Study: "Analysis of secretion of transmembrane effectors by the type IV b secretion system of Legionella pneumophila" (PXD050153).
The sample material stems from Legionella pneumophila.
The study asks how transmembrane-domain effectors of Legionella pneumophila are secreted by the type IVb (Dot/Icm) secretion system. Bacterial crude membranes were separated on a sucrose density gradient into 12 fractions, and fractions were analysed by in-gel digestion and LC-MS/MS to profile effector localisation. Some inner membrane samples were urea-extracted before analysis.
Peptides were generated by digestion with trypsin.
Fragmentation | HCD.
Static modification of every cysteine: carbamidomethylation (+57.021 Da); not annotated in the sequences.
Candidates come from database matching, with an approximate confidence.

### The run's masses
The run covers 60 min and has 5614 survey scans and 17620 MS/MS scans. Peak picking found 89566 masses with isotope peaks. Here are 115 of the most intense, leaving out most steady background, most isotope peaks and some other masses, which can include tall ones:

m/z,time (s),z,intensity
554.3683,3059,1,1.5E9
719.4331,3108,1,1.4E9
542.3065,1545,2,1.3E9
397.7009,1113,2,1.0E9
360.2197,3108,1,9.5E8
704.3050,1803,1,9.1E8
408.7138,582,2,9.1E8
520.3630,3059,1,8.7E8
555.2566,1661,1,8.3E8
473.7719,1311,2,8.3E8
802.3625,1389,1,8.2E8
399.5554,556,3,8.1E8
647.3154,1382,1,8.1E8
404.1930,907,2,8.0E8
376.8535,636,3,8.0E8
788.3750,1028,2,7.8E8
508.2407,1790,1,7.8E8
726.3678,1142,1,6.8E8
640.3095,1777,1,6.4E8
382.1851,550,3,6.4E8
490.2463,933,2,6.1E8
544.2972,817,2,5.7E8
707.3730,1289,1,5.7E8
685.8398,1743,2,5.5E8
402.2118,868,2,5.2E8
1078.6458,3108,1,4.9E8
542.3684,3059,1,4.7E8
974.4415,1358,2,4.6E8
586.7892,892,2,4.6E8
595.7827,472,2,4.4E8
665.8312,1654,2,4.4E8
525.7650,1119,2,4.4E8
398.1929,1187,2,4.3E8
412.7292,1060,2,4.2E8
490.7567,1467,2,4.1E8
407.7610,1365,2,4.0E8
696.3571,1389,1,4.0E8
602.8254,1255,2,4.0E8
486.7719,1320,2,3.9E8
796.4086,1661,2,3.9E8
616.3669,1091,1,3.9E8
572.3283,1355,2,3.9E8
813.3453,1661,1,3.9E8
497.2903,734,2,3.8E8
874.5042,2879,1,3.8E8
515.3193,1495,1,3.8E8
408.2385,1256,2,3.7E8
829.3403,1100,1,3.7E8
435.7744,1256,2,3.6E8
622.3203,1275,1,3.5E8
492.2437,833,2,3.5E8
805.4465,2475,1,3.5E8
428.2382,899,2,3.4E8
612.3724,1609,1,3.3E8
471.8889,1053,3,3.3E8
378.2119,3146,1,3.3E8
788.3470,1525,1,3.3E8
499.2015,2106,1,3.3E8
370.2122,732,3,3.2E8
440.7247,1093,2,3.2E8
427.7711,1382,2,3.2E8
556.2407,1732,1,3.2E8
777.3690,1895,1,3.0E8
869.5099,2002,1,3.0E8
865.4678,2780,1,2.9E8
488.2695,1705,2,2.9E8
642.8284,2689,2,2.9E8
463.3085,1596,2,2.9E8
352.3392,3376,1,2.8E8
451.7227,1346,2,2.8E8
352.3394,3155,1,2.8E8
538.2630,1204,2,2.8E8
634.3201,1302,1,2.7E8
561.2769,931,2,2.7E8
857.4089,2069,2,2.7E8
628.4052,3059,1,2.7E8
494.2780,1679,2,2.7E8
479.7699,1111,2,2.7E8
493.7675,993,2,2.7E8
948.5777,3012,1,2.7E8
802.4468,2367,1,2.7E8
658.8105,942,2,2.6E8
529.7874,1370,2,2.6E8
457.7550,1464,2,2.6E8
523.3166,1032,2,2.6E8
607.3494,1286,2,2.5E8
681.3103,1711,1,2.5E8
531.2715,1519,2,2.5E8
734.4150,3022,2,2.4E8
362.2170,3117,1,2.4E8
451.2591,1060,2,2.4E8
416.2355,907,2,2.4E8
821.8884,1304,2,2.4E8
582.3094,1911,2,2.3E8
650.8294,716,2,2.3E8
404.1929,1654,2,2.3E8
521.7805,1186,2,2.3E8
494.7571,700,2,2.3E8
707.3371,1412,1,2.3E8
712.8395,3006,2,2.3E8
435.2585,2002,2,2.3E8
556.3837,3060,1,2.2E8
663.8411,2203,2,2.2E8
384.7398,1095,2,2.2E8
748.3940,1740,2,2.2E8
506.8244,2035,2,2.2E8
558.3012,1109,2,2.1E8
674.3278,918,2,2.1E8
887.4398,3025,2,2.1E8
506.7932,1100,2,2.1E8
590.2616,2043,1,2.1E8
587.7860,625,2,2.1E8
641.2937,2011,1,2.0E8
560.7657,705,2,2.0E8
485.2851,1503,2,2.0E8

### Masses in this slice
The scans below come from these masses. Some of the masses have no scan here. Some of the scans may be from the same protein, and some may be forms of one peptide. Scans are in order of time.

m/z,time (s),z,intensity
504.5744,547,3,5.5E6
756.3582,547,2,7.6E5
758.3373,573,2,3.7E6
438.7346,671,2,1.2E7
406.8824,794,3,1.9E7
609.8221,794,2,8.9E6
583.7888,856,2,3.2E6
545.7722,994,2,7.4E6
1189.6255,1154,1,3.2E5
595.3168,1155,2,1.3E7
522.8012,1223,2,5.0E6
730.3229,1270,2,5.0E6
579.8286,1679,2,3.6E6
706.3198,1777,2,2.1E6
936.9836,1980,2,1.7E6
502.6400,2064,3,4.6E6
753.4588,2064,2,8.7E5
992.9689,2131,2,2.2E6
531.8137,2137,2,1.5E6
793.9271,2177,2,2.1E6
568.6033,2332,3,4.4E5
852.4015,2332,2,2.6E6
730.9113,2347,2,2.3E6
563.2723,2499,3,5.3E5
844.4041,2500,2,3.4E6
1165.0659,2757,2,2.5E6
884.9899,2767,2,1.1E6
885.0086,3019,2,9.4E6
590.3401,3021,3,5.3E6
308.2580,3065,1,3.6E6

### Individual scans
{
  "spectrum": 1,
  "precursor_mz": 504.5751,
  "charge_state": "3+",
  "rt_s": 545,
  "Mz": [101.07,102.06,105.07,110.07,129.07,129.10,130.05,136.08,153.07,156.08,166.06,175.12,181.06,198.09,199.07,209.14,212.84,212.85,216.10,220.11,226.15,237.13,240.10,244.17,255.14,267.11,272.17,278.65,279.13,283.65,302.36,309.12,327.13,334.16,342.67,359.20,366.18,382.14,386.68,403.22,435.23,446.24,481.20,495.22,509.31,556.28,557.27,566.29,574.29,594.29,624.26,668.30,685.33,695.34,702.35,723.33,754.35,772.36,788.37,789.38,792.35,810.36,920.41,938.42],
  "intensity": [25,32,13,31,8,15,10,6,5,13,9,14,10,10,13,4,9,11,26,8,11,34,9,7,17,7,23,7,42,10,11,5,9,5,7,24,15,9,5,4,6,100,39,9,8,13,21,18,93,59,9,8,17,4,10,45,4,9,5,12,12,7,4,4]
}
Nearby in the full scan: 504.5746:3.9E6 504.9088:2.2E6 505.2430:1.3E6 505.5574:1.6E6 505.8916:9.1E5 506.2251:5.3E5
Peak annotations: 175.12 [y1 +R] | 272.17 [y2 +P] | 359.20 [y3 +S] | 446.24 [y4 +S] | 574.29 [y5 +Q] | 702.35 [y6 +Q] | 789.38 [y7 +S] | 237.13 [b2 +VH] | 366.18 [b3 +E] | 481.20 [b4 +D] | 594.29 [b5 +I] | 723.33 [b6 +E] | 810.36 [b7 +S] | 938.42 [b8 +Q] | 255.14 [y2-NH3] | 556.28 [y5-H2O] | 557.27 [y5-NH3] | 278.65 [y5-H2O++] | 685.33 [y6-NH3] | 342.67 [y6-H2O++] | 772.36 [y7-NH3] | 386.68 [y7-NH3++] | 792.35 [b7-H2O] | 920.41 [b8-H2O] | 209.14 [a2] | 566.29 [a5] | 695.34 [a6] | 198.09 [internal SQ-H2O] | 216.10 [internal SQ] | 267.11 [internal HE] | 382.14 [internal HED] | 495.22 [internal HEDI] | 101.07 [Q immonium] | 102.06 [E immonium] | 110.07 [H immonium]
What it could be:
- VHEDIESQQSSPR (0.99)
Protein: Ankyrin repeat-containing protein (legA12, Q5ZY89)

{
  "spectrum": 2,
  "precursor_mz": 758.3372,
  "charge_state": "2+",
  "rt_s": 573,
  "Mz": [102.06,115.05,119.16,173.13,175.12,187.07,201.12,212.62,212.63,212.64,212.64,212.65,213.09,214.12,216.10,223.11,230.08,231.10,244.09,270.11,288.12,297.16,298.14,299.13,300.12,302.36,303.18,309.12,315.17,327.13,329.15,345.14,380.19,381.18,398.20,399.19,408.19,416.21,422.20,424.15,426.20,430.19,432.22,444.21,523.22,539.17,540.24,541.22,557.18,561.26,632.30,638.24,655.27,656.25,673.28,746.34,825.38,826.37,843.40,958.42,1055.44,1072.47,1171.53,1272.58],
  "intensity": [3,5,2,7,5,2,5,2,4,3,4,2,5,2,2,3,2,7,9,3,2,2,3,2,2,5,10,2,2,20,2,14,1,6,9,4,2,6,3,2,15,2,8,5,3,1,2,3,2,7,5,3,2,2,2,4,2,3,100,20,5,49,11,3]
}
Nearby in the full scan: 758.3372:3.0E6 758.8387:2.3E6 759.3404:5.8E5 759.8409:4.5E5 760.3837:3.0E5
Peak annotations: 175.12 [y1 +R] | 303.18 [y2 +Q] | 432.22 [y3 +E] | 561.26 [y4 +E] | 632.30 [y5 +A] | 746.34 [y6 +N] | 843.40 [y7 +P] | 422.20 [y7++] | 958.42 [y8 +D] | 1072.47 [y9 +N] | 1171.53 [y10 +V] | 1272.58 [y11 +T] | 115.05 [b2 +GG] | 244.09 [b3 +E] | 345.14 [b4 +T] | 444.21 [b5 +V] | 673.28 [b7 +ND] | 825.38 [y7-H2O] | 826.37 [y7-NH3] | 1055.44 [y9-NH3] | 327.13 [b4-H2O] | 426.20 [b5-H2O] | 540.24 [b6-H2O] | 541.22 [b6-NH3] | 655.27 [b7-H2O] | 656.25 [b7-NH3] | 216.10 [a3] | 416.21 [a5] | 173.13 [internal TV-CO] | 187.07 [internal GE] | 201.12 [internal TV] | 213.09 [internal DP] | 214.12 [internal VN] | 230.08 [internal ND] | 231.10 [internal ET] | 270.11 [internal GET-H2O] | 288.12 [internal GET] | 297.16 [internal TVN-H2O] | 315.17 [internal TVN] | 329.15 [internal VND] | 430.19 [internal TVND] | 102.06 [E immonium]
What it could be:
- GGETVNDPNAEEQR (0.99)
Protein: Chaperone protein ClpB (clpB, A0AAN5PKD1)

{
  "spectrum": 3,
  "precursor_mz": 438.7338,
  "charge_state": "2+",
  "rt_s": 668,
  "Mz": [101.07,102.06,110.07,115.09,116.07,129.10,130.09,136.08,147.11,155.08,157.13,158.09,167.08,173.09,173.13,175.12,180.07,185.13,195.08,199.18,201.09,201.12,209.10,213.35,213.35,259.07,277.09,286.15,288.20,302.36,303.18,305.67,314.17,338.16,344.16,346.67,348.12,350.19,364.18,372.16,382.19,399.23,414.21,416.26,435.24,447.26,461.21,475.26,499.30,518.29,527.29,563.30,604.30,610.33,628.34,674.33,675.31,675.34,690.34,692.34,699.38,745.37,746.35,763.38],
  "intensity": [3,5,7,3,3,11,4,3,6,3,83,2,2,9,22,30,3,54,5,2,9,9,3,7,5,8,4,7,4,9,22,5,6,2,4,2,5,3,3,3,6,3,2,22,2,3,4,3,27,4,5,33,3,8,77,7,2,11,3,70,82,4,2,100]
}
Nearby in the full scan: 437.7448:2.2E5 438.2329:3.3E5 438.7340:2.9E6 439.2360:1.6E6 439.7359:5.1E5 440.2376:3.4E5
Peak annotations: 175.12 [y1 +R] | 303.18 [y2 +Q] | 416.26 [y3 +I] | 563.30 [y4 +M(+15.99)] | 692.34 [y5 +E] | 346.67 [y5++] | 763.38 [y6 +A] | 382.19 [y6++] | 185.13 [b2 +IA] | 314.17 [b3 +E] | 461.21 [b4 +M(+15.99)] | 158.09 [y1-NH3] | 286.15 [y2-NH3] | 399.23 [y3-NH3] | 499.30 [y4-CH4SO] | 628.34 [y5-CH4SO] | 674.33 [y5-H2O] | 675.31 [y5-NH3] | 338.16 [y5-NH3++] | 699.38 [y6-CH4SO] | 745.37 [y6-H2O] | 746.35 [y6-NH3] | 350.19 [y6-CH4SO++] | 157.13 [a2] | 173.09 [internal AE-CO] | 201.09 [internal AE] | 259.07 [internal EM(+15.99)-H2O] | 277.09 [internal EM(+15.99)] | 348.12 [internal AEM(+15.99)] | 101.07 [Q immonium] | 102.06 [E immonium]
What it could be:
- IAEM(+15.99)IQR (0.99)
Protein: Ribosome-binding factor A (rbfA, Q5ZRV5)

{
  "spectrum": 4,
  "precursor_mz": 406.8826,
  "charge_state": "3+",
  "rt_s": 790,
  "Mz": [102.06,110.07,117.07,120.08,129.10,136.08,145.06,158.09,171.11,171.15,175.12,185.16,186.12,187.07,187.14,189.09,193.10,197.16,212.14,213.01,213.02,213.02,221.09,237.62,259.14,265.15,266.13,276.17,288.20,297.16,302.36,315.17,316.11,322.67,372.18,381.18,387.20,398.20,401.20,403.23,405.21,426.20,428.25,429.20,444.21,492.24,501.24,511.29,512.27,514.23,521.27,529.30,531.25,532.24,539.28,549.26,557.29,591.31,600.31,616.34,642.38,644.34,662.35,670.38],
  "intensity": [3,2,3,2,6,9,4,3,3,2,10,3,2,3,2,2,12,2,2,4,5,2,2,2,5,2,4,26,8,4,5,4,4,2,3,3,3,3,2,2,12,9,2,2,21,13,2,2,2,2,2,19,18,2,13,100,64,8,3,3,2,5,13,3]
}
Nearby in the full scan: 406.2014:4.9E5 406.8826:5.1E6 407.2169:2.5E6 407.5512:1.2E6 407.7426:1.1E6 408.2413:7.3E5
Peak annotations: 175.12 [y1 +R] | 276.17 [y2 +T] | 405.21 [y3 +E] | 492.24 [y4 +S] | 549.26 [y5 +G] | 662.35 [y6 +L] | 186.12 [b2 +KG] | 315.17 [b3 +E] | 444.21 [b4 +E] | 557.29 [b5 +I] | 670.38 [b6 +L] | 158.09 [y1-NH3] | 259.14 [y2-NH3] | 387.20 [y3-H2O] | 237.62 [y4-H2O++] | 531.25 [y5-H2O] | 532.24 [y5-NH3] | 266.13 [y5-H2O++] | 644.34 [y6-H2O] | 322.67 [y6-H2O++] | 297.16 [b3-H2O] | 426.20 [b4-H2O] | 539.28 [b5-H2O] | 529.30 [a5] | 642.38 [a6] | 401.20 [prec-NH3+++] | 117.07 [internal GS-CO] | 145.06 [internal GS] | 171.11 [internal LG] | 187.07 [internal GE] | 316.11 [internal GEE] | 372.18 [internal EEI] | 429.20 [internal GEEI] | 102.06 [E immonium]
What it could be:
- KGEEILGSETR (0.99)
Protein: Protein RecA (recA, Q5ZUJ7)

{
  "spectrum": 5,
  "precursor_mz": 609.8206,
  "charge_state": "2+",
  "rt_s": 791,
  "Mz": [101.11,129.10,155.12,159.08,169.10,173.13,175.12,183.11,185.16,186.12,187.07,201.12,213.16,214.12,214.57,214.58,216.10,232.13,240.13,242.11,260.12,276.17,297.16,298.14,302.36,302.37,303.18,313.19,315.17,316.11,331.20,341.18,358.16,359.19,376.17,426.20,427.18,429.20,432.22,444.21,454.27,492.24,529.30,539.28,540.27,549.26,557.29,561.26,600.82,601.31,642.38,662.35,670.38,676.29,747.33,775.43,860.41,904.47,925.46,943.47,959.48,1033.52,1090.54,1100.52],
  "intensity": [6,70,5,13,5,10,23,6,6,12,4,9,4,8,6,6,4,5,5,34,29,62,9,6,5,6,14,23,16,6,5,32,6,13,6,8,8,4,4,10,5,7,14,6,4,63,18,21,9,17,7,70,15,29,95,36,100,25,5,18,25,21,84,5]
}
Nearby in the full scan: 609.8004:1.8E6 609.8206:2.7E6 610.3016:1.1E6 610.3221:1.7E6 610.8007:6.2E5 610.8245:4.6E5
The same neutral mass as scan 4, at another charge and at about the same time. The peaks in common include that scan's b4, b5, b6, y1, y2, y4, y5 and y6.
Peak annotations: 175.12 [y1 +R] | 276.17 [y2 +T] | 492.24 [y4 +SE] | 549.26 [y5 +G] | 662.35 [y6 +L] | 775.43 [y7 +I] | 904.47 [y8 +E] | 1033.52 [y9 +E] | 1090.54 [y10 +G] | 186.12 [b2 +KG] | 315.17 [b3 +E] | 444.21 [b4 +E] | 557.29 [b5 +I] | 670.38 [b6 +L] | 943.47 [b9 +GSE] | 169.10 [b2-NH3] | 297.16 [b3-H2O] | 298.14 [b3-NH3] | 426.20 [b4-H2O] | 427.18 [b4-NH3] | 539.28 [b5-H2O] | 540.27 [b5-NH3] | 925.46 [b9-H2O] | 101.11 [a1] | 529.30 [a5] | 642.38 [a6] | 600.82 [prec-H2O++] | 601.31 [prec-NH3++] | 159.08 [internal GE-CO] | 187.07 [internal GE] | 316.11 [internal GEE] | 429.20 [internal GEEI]
What it could be:
- KGEEILGSETR (0.99)
Protein: Protein RecA (recA, Q5ZUJ7)

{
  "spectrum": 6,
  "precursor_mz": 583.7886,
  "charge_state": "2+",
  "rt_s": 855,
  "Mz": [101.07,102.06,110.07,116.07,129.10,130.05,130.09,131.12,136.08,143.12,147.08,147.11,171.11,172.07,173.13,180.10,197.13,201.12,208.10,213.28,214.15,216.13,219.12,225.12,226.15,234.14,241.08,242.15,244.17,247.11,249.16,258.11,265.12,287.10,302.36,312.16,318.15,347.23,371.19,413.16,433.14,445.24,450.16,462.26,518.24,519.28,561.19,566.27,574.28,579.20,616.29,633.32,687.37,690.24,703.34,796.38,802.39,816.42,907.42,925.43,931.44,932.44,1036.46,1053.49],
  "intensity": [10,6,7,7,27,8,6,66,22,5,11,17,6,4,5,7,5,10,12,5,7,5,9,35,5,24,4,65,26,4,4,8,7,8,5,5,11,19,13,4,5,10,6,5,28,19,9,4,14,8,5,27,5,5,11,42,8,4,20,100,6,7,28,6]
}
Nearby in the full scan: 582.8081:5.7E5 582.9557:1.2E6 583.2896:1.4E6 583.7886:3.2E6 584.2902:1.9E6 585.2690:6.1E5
Peak annotations: 147.11 [y1 +K] | 234.14 [y2 +S] | 347.23 [y3 +I] | 462.26 [y4 +D] | 519.28 [y5 +G] | 633.32 [y6 +N] | 796.38 [y7 +Y] | 925.43 [y8 +E] | 1053.49 [y9 +Q] | 242.15 [b2 +LQ] | 371.19 [b3 +E] | 129.10 [y1-H2O] | 130.09 [y1-NH3] | 216.13 [y2-H2O] | 616.29 [y6-NH3] | 907.42 [y8-H2O] | 1036.46 [y9-NH3] | 518.24 [y9-H2O++] | 225.12 [b2-NH3] | 214.15 [a2] | 172.07 [internal NG] | 173.13 [internal IS-CO] | 201.12 [internal IS] | 258.11 [internal QE] | 287.10 [internal NGD] | 450.16 [internal YNGD] | 101.07 [Q immonium] | 102.06 [E immonium] | 136.08 [Y immonium]
What it could be:
- LQEYNGDISK (0.99)
Protein: Serine protein kinase (JBJ86_04250, A0A131N591)

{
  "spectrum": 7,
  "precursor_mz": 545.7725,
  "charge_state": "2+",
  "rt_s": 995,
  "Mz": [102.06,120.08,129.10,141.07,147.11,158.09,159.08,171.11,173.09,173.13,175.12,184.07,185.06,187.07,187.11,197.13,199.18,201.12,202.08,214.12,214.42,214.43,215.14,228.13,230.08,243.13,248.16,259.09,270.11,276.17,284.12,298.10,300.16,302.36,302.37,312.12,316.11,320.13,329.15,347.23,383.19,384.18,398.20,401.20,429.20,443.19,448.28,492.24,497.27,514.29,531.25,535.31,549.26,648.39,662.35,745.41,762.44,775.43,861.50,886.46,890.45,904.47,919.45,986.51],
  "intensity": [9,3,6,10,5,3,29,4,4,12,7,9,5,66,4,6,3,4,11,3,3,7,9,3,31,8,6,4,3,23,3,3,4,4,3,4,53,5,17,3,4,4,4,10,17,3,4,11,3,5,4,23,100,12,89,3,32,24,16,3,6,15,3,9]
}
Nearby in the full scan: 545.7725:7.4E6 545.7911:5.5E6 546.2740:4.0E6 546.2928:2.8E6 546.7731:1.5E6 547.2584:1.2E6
Relative to scan 4, this peptide measures about 128.10 Da lighter. Shared peaks include scan 4's y1, y2, y4, y5 and y6. Moved by the same mass: that scan's b3 to 187.07 (b2 here), b4 to 316.11 (b3 here), b5 to 429.20 (b4 here).
Peak annotations: 175.12 [y1 +R] | 276.17 [y2 +T] | 492.24 [y4 +SE] | 549.26 [y5 +G] | 662.35 [y6 +L] | 775.43 [y7 +I] | 904.47 [y8 +E] | 187.07 [b2 +GE] | 316.11 [b3 +E] | 429.20 [b4 +I] | 158.09 [y1-NH3] | 531.25 [y5-H2O] | 886.46 [y8-H2O] | 298.10 [b3-H2O] | 159.08 [a2] | 401.20 [a4] | 171.11 [internal LG] | 215.14 [internal EI-CO] | 243.13 [internal EI] | 259.09 [internal EE] | 102.06 [E immonium]
What it could be:
- GEEILGSETR (0.99)
Protein: Protein RecA (recA, Q5ZUJ7)

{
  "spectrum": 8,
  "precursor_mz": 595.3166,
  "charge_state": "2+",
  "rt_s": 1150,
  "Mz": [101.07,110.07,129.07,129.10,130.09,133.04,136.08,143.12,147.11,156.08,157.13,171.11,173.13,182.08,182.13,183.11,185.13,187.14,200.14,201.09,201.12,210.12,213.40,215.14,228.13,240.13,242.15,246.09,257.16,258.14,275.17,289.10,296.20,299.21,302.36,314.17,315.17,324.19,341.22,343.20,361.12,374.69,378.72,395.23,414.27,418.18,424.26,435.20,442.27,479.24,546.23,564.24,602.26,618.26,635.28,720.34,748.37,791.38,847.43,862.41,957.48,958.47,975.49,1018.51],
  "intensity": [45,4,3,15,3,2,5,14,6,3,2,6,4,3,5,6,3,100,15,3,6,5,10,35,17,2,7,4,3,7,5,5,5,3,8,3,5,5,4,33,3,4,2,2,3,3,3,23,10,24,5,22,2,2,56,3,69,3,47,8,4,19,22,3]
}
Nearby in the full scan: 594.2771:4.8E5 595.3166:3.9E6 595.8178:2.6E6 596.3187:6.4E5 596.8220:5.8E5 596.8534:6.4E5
Peak annotations: 147.11 [y1 +K] | 275.17 [y2 +Q] | 435.20 [y3 +C] | 564.24 [y4 +E] | 635.28 [y5 +A] | 748.37 [y6 +I] | 374.69 [y6++] | 847.43 [y7 +V] | 975.49 [y8 +Q] | 215.14 [b2 +TL] | 343.20 [b3 +Q] | 442.27 [b4 +V] | 129.10 [y1-H2O] | 130.09 [y1-NH3] | 257.16 [y2-H2O] | 258.14 [y2-NH3] | 418.18 [y3-NH3] | 546.23 [y4-H2O] | 618.26 [y5-NH3] | 957.48 [y8-H2O] | 958.47 [y8-NH3] | 479.24 [y8-H2O++] | 424.26 [b4-H2O] | 187.14 [a2] | 414.27 [a4] | 157.13 [internal IA-CO] | 185.13 [internal IA] | 200.14 [internal QV-CO] | 201.09 [internal AE] | 228.13 [internal QV] | 242.15 [internal LQ] | 289.10 [internal CQ] | 314.17 [internal IAE] | 341.22 [internal LQV] | 361.12 [internal AEC] | 101.07 [Q immonium] | 133.04 [C(cam) immonium]
What it could be:
- TLQVIAECQK (0.99)
Protein: Protein RecA (recA, Q5ZUJ7)

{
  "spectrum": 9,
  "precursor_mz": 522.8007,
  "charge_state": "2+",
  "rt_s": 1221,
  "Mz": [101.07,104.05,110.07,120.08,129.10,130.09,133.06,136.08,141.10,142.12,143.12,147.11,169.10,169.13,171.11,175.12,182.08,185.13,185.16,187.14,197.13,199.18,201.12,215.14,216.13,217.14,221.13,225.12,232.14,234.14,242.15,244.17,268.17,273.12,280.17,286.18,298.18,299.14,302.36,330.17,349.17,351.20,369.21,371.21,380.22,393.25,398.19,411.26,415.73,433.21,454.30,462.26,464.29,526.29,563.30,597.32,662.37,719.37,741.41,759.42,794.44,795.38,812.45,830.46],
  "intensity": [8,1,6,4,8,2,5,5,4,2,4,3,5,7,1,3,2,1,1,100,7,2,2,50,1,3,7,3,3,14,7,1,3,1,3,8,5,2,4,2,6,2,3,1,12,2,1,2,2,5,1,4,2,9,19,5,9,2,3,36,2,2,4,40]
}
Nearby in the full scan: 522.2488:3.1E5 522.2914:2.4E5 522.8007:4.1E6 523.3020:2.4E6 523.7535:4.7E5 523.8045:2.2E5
Peak annotations: 147.11 [y1 +K] | 234.14 [y2 +S] | 349.17 [y3 +D] | 462.26 [y4 +I] | 563.30 [y5 +T] | 662.37 [y6 +V] | 759.42 [y7 +P] | 380.22 [y7++] | 830.46 [y8 +A] | 415.73 [y8++] | 215.14 [b2 +TI] | 286.18 [b3 +A] | 129.10 [y1-H2O] | 130.09 [y1-NH3] | 216.13 [y2-H2O] | 741.41 [y7-H2O] | 371.21 [y7-H2O++] | 812.45 [y8-H2O] | 197.13 [b2-H2O] | 268.17 [b3-H2O] | 464.29 [b5-H2O] | 187.14 [a2] | 141.10 [internal AP-CO] | 169.10 [internal AP] | 185.13 [internal IA] | 201.12 [internal VT] | 280.17 [internal PVT-H2O] | 298.18 [internal PVT] | 330.17 [internal TID] | 369.21 [internal APVT] | 411.26 [internal PVTI] | 526.29 [internal PVTID]
What it could be:
- TIAPVTIDSK (0.99)
Protein: Polysaccharide deacetylase (C3928_10155, A0A2S6EXR7)

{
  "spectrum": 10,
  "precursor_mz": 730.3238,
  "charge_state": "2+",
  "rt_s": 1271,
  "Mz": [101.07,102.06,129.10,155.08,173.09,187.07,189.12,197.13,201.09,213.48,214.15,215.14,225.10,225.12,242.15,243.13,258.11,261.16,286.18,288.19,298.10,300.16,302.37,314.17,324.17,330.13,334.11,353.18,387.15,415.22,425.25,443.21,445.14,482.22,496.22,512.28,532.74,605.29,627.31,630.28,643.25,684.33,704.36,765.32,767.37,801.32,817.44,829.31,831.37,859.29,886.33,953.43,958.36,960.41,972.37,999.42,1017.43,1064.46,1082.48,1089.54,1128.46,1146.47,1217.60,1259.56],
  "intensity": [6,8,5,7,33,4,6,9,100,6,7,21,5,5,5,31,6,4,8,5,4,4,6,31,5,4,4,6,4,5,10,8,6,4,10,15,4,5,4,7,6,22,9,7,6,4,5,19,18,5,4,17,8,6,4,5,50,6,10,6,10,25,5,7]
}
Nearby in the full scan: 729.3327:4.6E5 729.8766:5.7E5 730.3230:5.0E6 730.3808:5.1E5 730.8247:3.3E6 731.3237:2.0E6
Peak annotations: 189.12 [y2 +GL] | 288.19 [y3 +V] | 425.25 [y4 +H] | 512.28 [y5 +S] | 627.31 [y6 +D] | 684.33 [y7 +G] | 831.37 [y8 +M(+15.99)] | 960.41 [y9 +E] | 1017.43 [y10 +G] | 1146.47 [y11 +E] | 1259.56 [y12 +I] | 630.28 [y12++] | 201.09 [b2 +AE] | 314.17 [b3 +I] | 443.21 [b4 +E] | 767.37 [y8-CH4SO] | 953.43 [y10-CH4SO] | 999.42 [y10-H2O] | 1082.48 [y11-CH4SO] | 1128.46 [y11-H2O] | 482.22 [b5-H2O] | 173.09 [a2] | 286.18 [a3] | 415.22 [a4] | 187.07 [internal EG] | 215.14 [internal EI-CO] | 225.10 [internal SH] | 225.12 [internal EI-H2O] | 243.13 [internal EI] | 300.16 [internal IEG] | 324.17 [internal SHV] | 334.11 [internal GEM(+15.99)] | 102.06 [E immonium]
What it could be:
- AEIEGEM(+15.99)GDSHVGL (0.99)
Protein: Protein RecA (recA, Q5ZUJ7)

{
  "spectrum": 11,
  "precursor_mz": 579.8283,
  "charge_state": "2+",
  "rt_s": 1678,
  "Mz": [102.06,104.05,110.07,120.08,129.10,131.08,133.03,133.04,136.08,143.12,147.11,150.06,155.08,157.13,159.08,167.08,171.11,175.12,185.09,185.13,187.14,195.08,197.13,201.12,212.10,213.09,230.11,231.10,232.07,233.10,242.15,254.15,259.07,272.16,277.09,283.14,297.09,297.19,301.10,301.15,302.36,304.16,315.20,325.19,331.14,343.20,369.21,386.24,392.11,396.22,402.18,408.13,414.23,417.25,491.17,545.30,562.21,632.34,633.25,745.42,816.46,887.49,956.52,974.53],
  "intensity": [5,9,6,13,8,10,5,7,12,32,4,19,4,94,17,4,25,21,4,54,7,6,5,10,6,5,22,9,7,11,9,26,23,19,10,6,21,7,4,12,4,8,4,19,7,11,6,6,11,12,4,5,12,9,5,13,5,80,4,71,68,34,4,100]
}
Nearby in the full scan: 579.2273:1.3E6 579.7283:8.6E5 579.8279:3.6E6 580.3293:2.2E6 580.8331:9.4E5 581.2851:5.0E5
Peak annotations: 175.12 [y1 +R] | 304.16 [y2 +E] | 417.25 [y3 +I] | 545.30 [y4 +Q] | 632.34 [y5 +S] | 745.42 [y6 +L] | 816.46 [y7 +A] | 887.49 [y8 +A] | 974.53 [y9 +S] | 185.13 [b2 +AL] | 272.16 [b3 +S] | 343.20 [b4 +A] | 414.23 [b5 +A] | 956.52 [y9-H2O] | 254.15 [b3-H2O] | 325.19 [b4-H2O] | 396.22 [b5-H2O] | 157.13 [a2] | 315.20 [a4] | 386.24 [a5] | 131.08 [internal SA-CO] | 159.08 [internal SA] | 201.12 [internal LS] | 212.10 [internal SAA-H2O] | 230.11 [internal SAA] | 242.15 [internal QI] | 102.06 [E immonium]
What it could be:
- ALSAALSQIER (0.99)
Protein: Protein RecA (recA, Q5ZUJ7)

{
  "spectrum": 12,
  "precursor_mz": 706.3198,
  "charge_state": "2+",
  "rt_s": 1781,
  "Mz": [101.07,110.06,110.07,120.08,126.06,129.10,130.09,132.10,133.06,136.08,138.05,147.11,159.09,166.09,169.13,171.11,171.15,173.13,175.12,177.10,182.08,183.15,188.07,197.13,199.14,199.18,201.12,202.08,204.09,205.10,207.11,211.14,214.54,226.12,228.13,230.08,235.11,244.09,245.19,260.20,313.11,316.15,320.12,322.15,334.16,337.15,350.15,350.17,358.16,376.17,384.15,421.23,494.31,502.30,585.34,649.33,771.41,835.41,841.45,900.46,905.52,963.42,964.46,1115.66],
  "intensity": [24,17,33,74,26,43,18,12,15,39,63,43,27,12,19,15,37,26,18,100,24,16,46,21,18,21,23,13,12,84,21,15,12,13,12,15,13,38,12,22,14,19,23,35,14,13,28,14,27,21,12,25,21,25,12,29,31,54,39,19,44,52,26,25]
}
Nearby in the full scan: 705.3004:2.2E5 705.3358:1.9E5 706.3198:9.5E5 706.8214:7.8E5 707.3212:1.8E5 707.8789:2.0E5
Peak annotations: 147.11 [y1 +K] | 260.20 [y2 +L] | 502.30 [y4 +NQ] | 649.33 [y5 +M(+15.99)] | 835.41 [y6 +W] | 964.46 [y7 +E] | 205.10 [b2 +GF] | 320.12 [b3 +D] | 129.10 [y1-H2O] | 130.09 [y1-NH3] | 585.34 [y5-CH4SO] | 771.41 [y6-CH4SO] | 900.46 [y7-CH4SO] | 177.10 [a2] | 101.07 [Q immonium] | 120.08 [F immonium] | 159.09 [W immonium]
What it could be:
- GFDQEWM(+15.99)NQLK (0.99)
Protein: Uncharacterized protein (JBJ86_00190, A0AAN5PGH2)

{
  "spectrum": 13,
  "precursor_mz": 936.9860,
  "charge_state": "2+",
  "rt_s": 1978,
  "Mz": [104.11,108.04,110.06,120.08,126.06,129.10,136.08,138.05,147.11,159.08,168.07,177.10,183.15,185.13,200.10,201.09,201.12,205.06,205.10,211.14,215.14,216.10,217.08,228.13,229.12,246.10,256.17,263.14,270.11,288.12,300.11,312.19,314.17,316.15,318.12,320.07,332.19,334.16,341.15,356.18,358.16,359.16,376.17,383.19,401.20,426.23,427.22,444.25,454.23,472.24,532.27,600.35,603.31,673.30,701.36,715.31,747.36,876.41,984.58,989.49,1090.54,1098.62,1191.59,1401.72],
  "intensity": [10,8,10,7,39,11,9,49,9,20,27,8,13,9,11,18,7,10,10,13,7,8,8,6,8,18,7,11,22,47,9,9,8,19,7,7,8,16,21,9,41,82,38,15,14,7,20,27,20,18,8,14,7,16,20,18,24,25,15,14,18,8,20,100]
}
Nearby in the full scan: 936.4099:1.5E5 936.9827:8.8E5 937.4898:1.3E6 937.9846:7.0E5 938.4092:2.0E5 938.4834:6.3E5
Peak annotations: 147.11 [y1 +K] | 332.19 [y3 +AN] | 532.27 [y5 +AE] | 603.31 [y6 +A] | 747.36 [y8 +GS] | 876.41 [y9 +E] | 989.49 [y10 +I] | 1090.54 [y11 +T] | 1191.59 [y12 +T] | 1401.72 [y14 +PL] | 701.36 [y14++] | 159.08 [b2 +AS] | 288.12 [b3 +E] | 359.16 [b4 +A] | 472.24 [b5 +L] | 129.10 [y1-H2O] | 270.11 [b3-H2O] | 341.15 [b4-H2O] | 454.23 [b5-H2O] | 444.25 [a5] | 183.15 [internal LP-CO] | 185.13 [internal AL] | 201.09 [internal EA] | 211.14 [internal LP] | 215.14 [internal LT] | 216.10 [internal GSA] | 217.08 [internal SE] | 312.19 [internal PLT] | 314.17 [internal EAL] | 401.20 [internal SEAL]
What it could be:
- ASEALPLTTIEGSAAEANK (0.99)
Protein: Class I SAM-dependent methyltransferase (iraA, Q9RDX0)

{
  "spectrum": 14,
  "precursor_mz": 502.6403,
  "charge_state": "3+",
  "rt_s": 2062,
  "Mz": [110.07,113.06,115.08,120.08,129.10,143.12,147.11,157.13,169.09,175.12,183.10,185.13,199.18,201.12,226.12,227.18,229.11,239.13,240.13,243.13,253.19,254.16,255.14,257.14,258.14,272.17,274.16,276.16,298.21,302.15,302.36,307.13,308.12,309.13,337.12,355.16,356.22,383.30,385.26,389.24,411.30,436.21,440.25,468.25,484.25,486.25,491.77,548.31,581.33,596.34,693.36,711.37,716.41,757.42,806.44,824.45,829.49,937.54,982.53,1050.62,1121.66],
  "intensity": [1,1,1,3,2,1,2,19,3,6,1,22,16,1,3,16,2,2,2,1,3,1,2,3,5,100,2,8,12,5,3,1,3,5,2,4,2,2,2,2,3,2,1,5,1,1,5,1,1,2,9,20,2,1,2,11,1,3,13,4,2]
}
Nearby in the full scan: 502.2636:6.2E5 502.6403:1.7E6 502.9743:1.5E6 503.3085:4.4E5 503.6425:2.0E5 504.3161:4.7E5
Peak annotations: 175.12 [y1 +R] | 272.17 [y2 +P] | 757.42 [y6] | 982.53 [y8 +PQ] | 491.77 [y8++] | 548.31 [y9++ +I] | 185.13 [b2 +LA] | 298.21 [b3 +L] | 411.30 [b4 +I] | 254.16 [y2-H2O] | 255.14 [y2-NH3] | 596.34 [y10-NH3++] | 157.13 [a2] | 383.30 [a4] | 199.18 [internal LI-CO] | 226.12 [internal PQ] | 227.18 [internal LI] | 243.13 [internal EI] | 355.16 [internal PQE] | 468.25 [internal IPQE] | 486.25 [internal EIKD] | 711.37 [internal PQEIKD]
What it could be:
- LALIIPQEIKDPR (0.99)
Protein: Ribosome-binding factor A (rbfA, Q5ZRV5)

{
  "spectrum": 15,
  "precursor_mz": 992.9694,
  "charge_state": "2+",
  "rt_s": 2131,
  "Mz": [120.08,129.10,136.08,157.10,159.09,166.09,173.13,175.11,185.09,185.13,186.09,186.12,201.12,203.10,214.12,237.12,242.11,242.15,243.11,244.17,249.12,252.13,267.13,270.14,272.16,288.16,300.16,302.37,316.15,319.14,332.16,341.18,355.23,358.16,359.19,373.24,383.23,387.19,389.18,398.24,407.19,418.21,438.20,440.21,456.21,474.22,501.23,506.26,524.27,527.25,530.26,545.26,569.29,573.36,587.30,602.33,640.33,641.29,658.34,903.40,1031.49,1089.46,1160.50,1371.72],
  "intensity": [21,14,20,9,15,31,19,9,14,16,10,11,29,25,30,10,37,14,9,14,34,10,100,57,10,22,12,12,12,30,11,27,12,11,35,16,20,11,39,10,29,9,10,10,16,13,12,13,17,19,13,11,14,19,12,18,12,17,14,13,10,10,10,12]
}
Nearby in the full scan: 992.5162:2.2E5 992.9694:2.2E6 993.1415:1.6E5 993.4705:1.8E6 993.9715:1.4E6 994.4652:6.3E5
Peak annotations: -
What it could be: not identified

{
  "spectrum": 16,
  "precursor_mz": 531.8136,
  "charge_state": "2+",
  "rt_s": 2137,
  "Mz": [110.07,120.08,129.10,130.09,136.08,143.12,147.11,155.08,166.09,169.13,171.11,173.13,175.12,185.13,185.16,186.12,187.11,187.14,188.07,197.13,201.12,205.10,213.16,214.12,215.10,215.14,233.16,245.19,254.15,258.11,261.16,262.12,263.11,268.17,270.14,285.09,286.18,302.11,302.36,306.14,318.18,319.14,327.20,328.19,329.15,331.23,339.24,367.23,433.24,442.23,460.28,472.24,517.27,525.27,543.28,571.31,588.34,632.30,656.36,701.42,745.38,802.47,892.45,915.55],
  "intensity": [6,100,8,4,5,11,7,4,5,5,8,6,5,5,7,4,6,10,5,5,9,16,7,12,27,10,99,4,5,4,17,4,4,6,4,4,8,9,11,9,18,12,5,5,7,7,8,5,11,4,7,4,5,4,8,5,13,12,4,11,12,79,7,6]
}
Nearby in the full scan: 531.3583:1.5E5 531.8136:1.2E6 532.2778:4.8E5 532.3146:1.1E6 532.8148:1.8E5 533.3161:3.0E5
Peak annotations: 147.11 [y1 +K] | 331.23 [y3 +AL] | 460.28 [y4 +E] | 588.34 [y5 +Q] | 701.42 [y6 +L] | 802.47 [y7 +T] | 915.55 [y8 +I] | 261.16 [b2 +FI] | 129.10 [y1-H2O] | 130.09 [y1-NH3] | 571.31 [y5-NH3] | 233.16 [a2] | 185.13 [internal AL] | 187.14 [internal IT-CO] | 197.13 [internal IT-H2O] | 215.14 [internal IT] | 258.11 [internal QE] | 329.15 [internal QEA] | 442.23 [internal LQEA] | 472.24 [internal TLQE] | 120.08 [F immonium]
What it could be:
- FITLQEALK (0.99)
Protein: Polysaccharide deacetylase (C3928_10155, A0A2S6EXR7)

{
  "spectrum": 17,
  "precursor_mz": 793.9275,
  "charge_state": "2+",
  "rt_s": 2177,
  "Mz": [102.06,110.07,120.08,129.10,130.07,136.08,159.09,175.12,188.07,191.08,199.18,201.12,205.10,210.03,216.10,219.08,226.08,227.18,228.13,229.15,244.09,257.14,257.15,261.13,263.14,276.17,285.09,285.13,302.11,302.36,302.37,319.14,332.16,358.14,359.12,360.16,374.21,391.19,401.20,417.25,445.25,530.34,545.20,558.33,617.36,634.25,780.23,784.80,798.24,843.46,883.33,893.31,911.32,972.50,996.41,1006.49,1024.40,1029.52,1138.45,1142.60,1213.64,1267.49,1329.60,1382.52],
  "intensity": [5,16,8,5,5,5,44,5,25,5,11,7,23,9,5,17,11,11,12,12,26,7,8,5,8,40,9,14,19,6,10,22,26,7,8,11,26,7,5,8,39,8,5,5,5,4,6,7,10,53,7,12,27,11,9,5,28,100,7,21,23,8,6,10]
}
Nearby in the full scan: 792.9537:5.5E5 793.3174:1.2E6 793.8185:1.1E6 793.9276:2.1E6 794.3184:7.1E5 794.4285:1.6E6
Peak annotations: 175.12 [y1 +R] | 276.17 [y2 +T] | 391.19 [y3 +D] | 617.36 [y5 +LI] | 843.46 [y7 +PE] | 972.50 [y8 +E] | 1029.52 [y9 +G] | 1142.60 [y10 +I] | 1213.64 [y11 +A] | 227.18 [b2 +LL] | 374.21 [b3 +M(+15.99)] | 445.25 [b4 +A] | 558.33 [b5 +I] | 199.18 [a2] | 417.25 [a4] | 530.34 [a5] | 332.16 [internal LM(+15.99)A] | 102.06 [E immonium]
What it could be:
- LLM(+15.99)AIGEPELIDTR (0.99)
Protein: Serine protein kinase (JBJ86_04250, A0A131N591)

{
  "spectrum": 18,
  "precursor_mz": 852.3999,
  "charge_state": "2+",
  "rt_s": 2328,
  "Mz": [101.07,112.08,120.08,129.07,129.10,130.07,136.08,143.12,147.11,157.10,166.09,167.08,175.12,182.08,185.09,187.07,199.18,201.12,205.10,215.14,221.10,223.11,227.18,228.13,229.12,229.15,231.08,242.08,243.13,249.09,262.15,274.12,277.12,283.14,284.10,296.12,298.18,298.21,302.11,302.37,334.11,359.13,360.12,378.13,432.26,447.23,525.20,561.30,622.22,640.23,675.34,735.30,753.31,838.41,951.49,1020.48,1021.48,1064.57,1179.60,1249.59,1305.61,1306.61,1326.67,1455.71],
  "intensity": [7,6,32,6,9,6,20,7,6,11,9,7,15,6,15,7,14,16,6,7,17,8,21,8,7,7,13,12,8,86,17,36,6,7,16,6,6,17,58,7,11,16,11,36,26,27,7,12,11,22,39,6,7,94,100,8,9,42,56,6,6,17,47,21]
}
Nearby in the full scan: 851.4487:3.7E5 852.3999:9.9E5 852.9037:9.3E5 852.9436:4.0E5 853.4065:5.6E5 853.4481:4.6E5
Peak annotations: 175.12 [y1 +R] | 262.15 [y2 +S] | 432.26 [y4 +GI] | 561.30 [y5 +E] | 675.34 [y6 +N] | 838.41 [y7 +Y] | 951.49 [y8 +L] | 1064.57 [y9 +I] | 1179.60 [y10 +D] | 1326.67 [y11 +F] | 1455.71 [y12 +E] | 249.09 [b2 +M(+15.99)T] | 378.13 [b3 +E] | 525.20 [b4 +F] | 640.23 [b5 +D] | 753.31 [b6 +I] | 185.09 [b2-CH4SO] | 231.08 [b2-H2O] | 360.12 [b3-H2O] | 622.22 [b5-H2O] | 735.30 [b6-H2O] | 221.10 [a2] | 187.07 [internal EG] | 199.18 [internal IL-CO] | 201.12 [internal IS] | 227.18 [internal IL] | 229.12 [internal DI] | 277.12 [internal EF] | 120.08 [F immonium] | 136.08 [Y immonium]
What it could be:
- M(+15.99)TEFDILYNEGISR (0.99)
Protein: Protein RecA (recA, Q5ZUJ7)

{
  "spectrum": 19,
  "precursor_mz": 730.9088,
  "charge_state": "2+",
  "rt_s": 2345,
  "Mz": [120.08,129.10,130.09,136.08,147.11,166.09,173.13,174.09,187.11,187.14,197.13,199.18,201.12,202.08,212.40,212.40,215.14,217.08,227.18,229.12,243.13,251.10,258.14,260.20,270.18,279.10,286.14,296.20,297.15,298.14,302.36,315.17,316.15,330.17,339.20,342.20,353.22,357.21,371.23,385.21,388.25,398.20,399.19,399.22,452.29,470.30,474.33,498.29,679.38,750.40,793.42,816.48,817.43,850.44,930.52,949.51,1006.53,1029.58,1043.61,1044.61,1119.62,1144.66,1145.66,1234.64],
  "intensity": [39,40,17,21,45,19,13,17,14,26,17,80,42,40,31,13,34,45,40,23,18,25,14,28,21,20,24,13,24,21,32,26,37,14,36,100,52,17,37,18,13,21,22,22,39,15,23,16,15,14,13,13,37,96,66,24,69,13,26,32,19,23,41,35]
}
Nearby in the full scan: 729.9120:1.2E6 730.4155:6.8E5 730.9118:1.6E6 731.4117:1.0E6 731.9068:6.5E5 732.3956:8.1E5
Peak annotations: 147.11 [y1 +K] | 388.25 [y3 +LQ] | 679.38 [y6 +GSF] | 793.42 [y7 +N] | 850.44 [y8 +G] | 949.51 [y9 +V] | 1006.53 [y10 +G] | 1119.62 [y11 +L] | 1234.64 [y12 +D] | 227.18 [b2 +IL] | 342.20 [b3 +D] | 129.10 [y1-H2O] | 130.09 [y1-NH3] | 258.14 [y2-NH3] | 371.23 [y3-NH3] | 199.18 [a2] | 270.18 [internal LGV] | 286.14 [internal DLG] | 385.21 [internal DLGV] | 399.22 [internal LDLG] | 120.08 [F immonium]
What it could be:
- ILDLGVGNGSFLQK (0.99)
Protein: Class I SAM-dependent methyltransferase (iraA, Q9RDX0)

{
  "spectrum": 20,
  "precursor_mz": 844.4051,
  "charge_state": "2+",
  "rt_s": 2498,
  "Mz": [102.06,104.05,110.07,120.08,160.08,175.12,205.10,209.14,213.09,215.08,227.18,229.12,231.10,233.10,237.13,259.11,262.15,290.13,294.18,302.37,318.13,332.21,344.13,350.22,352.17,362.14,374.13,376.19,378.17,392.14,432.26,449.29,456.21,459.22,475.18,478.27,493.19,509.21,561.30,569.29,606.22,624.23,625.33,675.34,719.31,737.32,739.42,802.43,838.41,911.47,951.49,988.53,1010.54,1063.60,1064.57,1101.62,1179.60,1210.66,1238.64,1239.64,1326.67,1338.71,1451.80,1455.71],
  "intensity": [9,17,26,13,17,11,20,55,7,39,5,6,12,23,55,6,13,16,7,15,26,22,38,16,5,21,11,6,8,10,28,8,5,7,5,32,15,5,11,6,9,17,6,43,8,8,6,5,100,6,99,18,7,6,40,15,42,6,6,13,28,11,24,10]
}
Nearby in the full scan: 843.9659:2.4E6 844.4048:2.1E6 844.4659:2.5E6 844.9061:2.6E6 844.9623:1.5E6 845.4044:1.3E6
Relative to scan 18, this peptide measures about 15.99 Da lighter. Recurring here: that scan's y5, y6, y7, y8, y9, y10, y11 and y12. Shifted by that mass: scan 18's b2 to 233.10, b3 to 362.14, b4 to 509.21, b5 to 624.23, b6 to 737.32.
Peak annotations: 175.12 [y1 +R] | 262.15 [y2 +S] | 432.26 [y4 +GI] | 561.30 [y5 +E] | 675.34 [y6 +N] | 838.41 [y7 +Y] | 951.49 [y8 +L] | 1064.57 [y9 +I] | 1179.60 [y10 +D] | 1326.67 [y11 +F] | 1455.71 [y12 +E] | 233.10 [b2 +MT] | 362.14 [b3 +E] | 509.21 [b4 +F] | 624.23 [b5 +D] | 737.32 [b6 +I] | 215.08 [b2-H2O] | 344.13 [b3-H2O] | 606.22 [b5-H2O] | 719.31 [b6-H2O] | 205.10 [a2] | 213.09 [internal TE-H2O] | 227.18 [internal IL] | 229.12 [internal DI] | 231.10 [internal TE] | 374.13 [internal EFD-H2O] | 376.19 [internal FDI] | 378.17 [internal TEF] | 392.14 [internal EFD] | 493.19 [internal TEFD] | 102.06 [E immonium] | 104.05 [M immonium] | 120.08 [F immonium]
What it could be:
- MTEFDILYNEGISR (0.99)
Protein: Protein RecA (recA, Q5ZUJ7)
Probable second peptide in the scan: HVIVTQVGDLFPSFK/2 at m/z 843.97, with 237.13 [b2] | 294.18 [y2] | 350.22 [b3] | 449.29 [b4] | 478.27 [y4] | 625.33 [y5] | 1238.64 [y11]

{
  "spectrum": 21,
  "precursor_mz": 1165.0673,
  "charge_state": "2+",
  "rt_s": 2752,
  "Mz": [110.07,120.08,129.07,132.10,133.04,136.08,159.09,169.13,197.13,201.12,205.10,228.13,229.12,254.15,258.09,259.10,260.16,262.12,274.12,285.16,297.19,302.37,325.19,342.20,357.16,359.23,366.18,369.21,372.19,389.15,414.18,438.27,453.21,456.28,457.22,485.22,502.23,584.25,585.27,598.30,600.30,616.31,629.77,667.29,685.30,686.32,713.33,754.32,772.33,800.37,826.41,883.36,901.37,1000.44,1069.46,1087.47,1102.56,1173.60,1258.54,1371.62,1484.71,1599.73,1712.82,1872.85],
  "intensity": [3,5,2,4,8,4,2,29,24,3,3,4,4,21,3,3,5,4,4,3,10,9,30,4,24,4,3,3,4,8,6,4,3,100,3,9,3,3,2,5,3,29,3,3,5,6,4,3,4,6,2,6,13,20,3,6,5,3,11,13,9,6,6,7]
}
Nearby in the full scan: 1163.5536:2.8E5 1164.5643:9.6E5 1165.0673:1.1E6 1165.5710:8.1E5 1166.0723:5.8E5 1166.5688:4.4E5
Peak annotations: -
What it could be: no peptide assigned

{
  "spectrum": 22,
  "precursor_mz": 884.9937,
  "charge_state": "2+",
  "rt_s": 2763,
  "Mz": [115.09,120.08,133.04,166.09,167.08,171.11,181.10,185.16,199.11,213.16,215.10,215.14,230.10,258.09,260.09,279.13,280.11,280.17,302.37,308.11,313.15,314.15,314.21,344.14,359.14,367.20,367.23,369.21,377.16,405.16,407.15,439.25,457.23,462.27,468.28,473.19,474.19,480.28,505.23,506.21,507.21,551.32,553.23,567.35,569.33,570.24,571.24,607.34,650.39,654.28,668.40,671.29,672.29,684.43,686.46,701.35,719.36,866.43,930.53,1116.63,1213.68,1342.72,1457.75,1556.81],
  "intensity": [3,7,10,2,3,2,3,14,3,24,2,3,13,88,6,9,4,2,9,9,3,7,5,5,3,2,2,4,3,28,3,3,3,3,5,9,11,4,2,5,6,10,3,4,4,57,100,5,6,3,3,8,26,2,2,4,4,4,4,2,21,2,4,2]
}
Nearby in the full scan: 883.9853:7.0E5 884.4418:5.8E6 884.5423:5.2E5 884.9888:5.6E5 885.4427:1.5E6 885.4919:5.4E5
Peak annotations: 686.46 [y6] | 930.53 [y8 +ED] | 1116.63 [y10 +SV] | 1213.68 [y11 +P] | 607.34 [y11++] | 1342.72 [y12 +E] | 1457.75 [y13 +D] | 1556.81 [y14 +V] | 213.16 [b2 +VL] | 185.16 [a2]
What it could be:
- VLVDEPSVEDTIAILR (0.90)
Protein: Chaperone protein ClpB (clpB, A0AAN5PKD1)

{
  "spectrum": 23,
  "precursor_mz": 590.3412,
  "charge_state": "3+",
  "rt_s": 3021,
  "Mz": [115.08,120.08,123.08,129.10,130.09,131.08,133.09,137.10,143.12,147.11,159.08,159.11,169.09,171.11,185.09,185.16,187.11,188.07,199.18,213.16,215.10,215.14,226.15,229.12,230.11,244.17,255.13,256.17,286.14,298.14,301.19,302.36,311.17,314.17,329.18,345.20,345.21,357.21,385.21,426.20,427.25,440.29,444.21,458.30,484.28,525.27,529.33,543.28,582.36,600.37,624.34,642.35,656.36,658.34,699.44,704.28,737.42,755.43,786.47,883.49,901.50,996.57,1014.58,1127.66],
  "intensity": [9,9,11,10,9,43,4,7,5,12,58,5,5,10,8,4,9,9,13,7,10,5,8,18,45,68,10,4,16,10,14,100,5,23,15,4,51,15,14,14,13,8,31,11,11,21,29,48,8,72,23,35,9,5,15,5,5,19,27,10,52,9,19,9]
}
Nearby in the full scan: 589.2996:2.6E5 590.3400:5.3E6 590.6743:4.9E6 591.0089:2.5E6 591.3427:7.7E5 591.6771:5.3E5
Peak annotations: 147.11 [y1 +K] | 244.17 [y2 +P] | 345.21 [y3 +T] | 458.30 [y4 +L] | 529.33 [y5 +A] | 600.37 [y6 +A] | 699.44 [y7 +V] | 786.47 [y8 +S] | 901.50 [y9 +D] | 1014.58 [y10 +I] | 1127.66 [y11 +I] | 159.08 [b2 +SA] | 230.11 [b3 +A] | 329.18 [b4 +V] | 444.21 [b5 +D] | 543.28 [b6 +V] | 642.35 [b7 +V] | 755.43 [b8 +I] | 129.10 [y1-H2O] | 130.09 [y1-NH3] | 226.15 [y2-H2O] | 440.29 [y4-H2O] | 256.17 [y5-H2O++] | 582.36 [y6-H2O] | 883.49 [y9-H2O] | 996.57 [y10-H2O] | 311.17 [b4-H2O] | 426.20 [b5-H2O] | 525.27 [b6-H2O] | 624.34 [b7-H2O] | 737.42 [b8-H2O] | 131.08 [a2] | 301.19 [a4] | 143.12 [internal AV-CO] | 159.11 [internal SV-CO] | 171.11 [internal AV] | 185.16 [internal VI-CO] | 187.11 [internal SV] | 213.16 [internal VI] | 215.10 [internal VD] | 215.14 [internal LT] | 229.12 [internal ID] | 286.14 [internal AVD] | 314.17 [internal VDV] | 357.21 [internal AALT] | 385.21 [internal AVDV] | 427.25 [internal DVVI]
What it could be:
- SAAVDVVIIDSVAALTPK (0.99)
Protein: Protein RecA (recA, Q5ZUJ7)

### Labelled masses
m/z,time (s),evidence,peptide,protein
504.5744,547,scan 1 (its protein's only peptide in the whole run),VHEDIESQQSSPR,legA12 (rests on one peptide)
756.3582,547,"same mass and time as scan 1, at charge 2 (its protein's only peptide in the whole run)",VHEDIESQQSSPR,legA12 (rests on one peptide)
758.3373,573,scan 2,GGETVNDPNAEEQR,clpB
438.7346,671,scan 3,IAEM(+15.99)IQR,rbfA
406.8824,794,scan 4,KGEEILGSETR,recA
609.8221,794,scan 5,KGEEILGSETR,recA
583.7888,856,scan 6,LQEYNGDISK,Serine protein kinase (A0A131N591)
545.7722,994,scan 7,GEEILGSETR,recA
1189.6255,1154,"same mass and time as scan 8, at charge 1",TLQVIAECQK,recA
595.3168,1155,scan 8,TLQVIAECQK,recA
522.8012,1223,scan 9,TIAPVTIDSK,Polysaccharide deacetylase (A0A2S6EXR7)
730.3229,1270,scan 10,AEIEGEM(+15.99)GDSHVGL,recA
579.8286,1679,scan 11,ALSAALSQIER,recA
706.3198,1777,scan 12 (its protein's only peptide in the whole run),GFDQEWM(+15.99)NQLK,Uncharacterized protein (A0AAN5PGH2) (rests on one peptide)
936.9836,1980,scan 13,ASEALPLTTIEGSAAEANK,iraA
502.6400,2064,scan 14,LALIIPQEIKDPR,rbfA
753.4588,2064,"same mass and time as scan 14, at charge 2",LALIIPQEIKDPR,rbfA
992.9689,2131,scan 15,unassigned,-
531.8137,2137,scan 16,FITLQEALK,Polysaccharide deacetylase (A0A2S6EXR7)
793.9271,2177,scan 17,LLM(+15.99)AIGEPELIDTR,Serine protein kinase (A0A131N591)
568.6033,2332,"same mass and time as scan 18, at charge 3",M(+15.99)TEFDILYNEGISR,recA
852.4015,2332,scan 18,M(+15.99)TEFDILYNEGISR,recA
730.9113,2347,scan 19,ILDLGVGNGSFLQK,iraA
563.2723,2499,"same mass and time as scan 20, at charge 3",MTEFDILYNEGISR,recA
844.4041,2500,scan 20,MTEFDILYNEGISR,recA
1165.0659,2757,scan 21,unassigned,-
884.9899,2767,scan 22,VLVDEPSVEDTIAILR,clpB
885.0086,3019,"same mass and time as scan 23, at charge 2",SAAVDVVIIDSVAALTPK,recA
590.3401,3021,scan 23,SAAVDVVIIDSVAALTPK,recA
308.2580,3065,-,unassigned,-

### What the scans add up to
- Scans 2 and 22: 2 peptides of Chaperone protein ClpB (clpB, A0AAN5PKD1). These scans cover residues 145-158 and 336-351 of its 858 residues.
- Scans 3 and 14: 2 peptides of Ribosome-binding factor A (rbfA, Q5ZRV5). These scans cover residues 11-17 and 19-31 of its 123 residues.
- Scans 4, 5, 7, 8, 10, 11, 18, 20 and 23: 7 peptides of Protein RecA (recA, Q5ZUJ7). These scans cover residues 8-18, 76-85, 135-166, 233-243 and 257-270 of its 348 residues.
- Scans 6 and 17: 2 peptides of Serine protein kinase (JBJ86_04250, A0A131N591). These scans cover residues 45-58 and 183-192 of its 643 residues.
- Scans 9 and 16: 2 peptides of Polysaccharide deacetylase (C3928_10155, A0A2S6EXR7). These scans cover residues 165-174 and 254-262 of its 292 residues.
- Scans 13 and 19: 2 peptides of Class I SAM-dependent methyltransferase (iraA, Q9RDX0). These scans cover residues 47-60 and 83-101 of its 272 residues.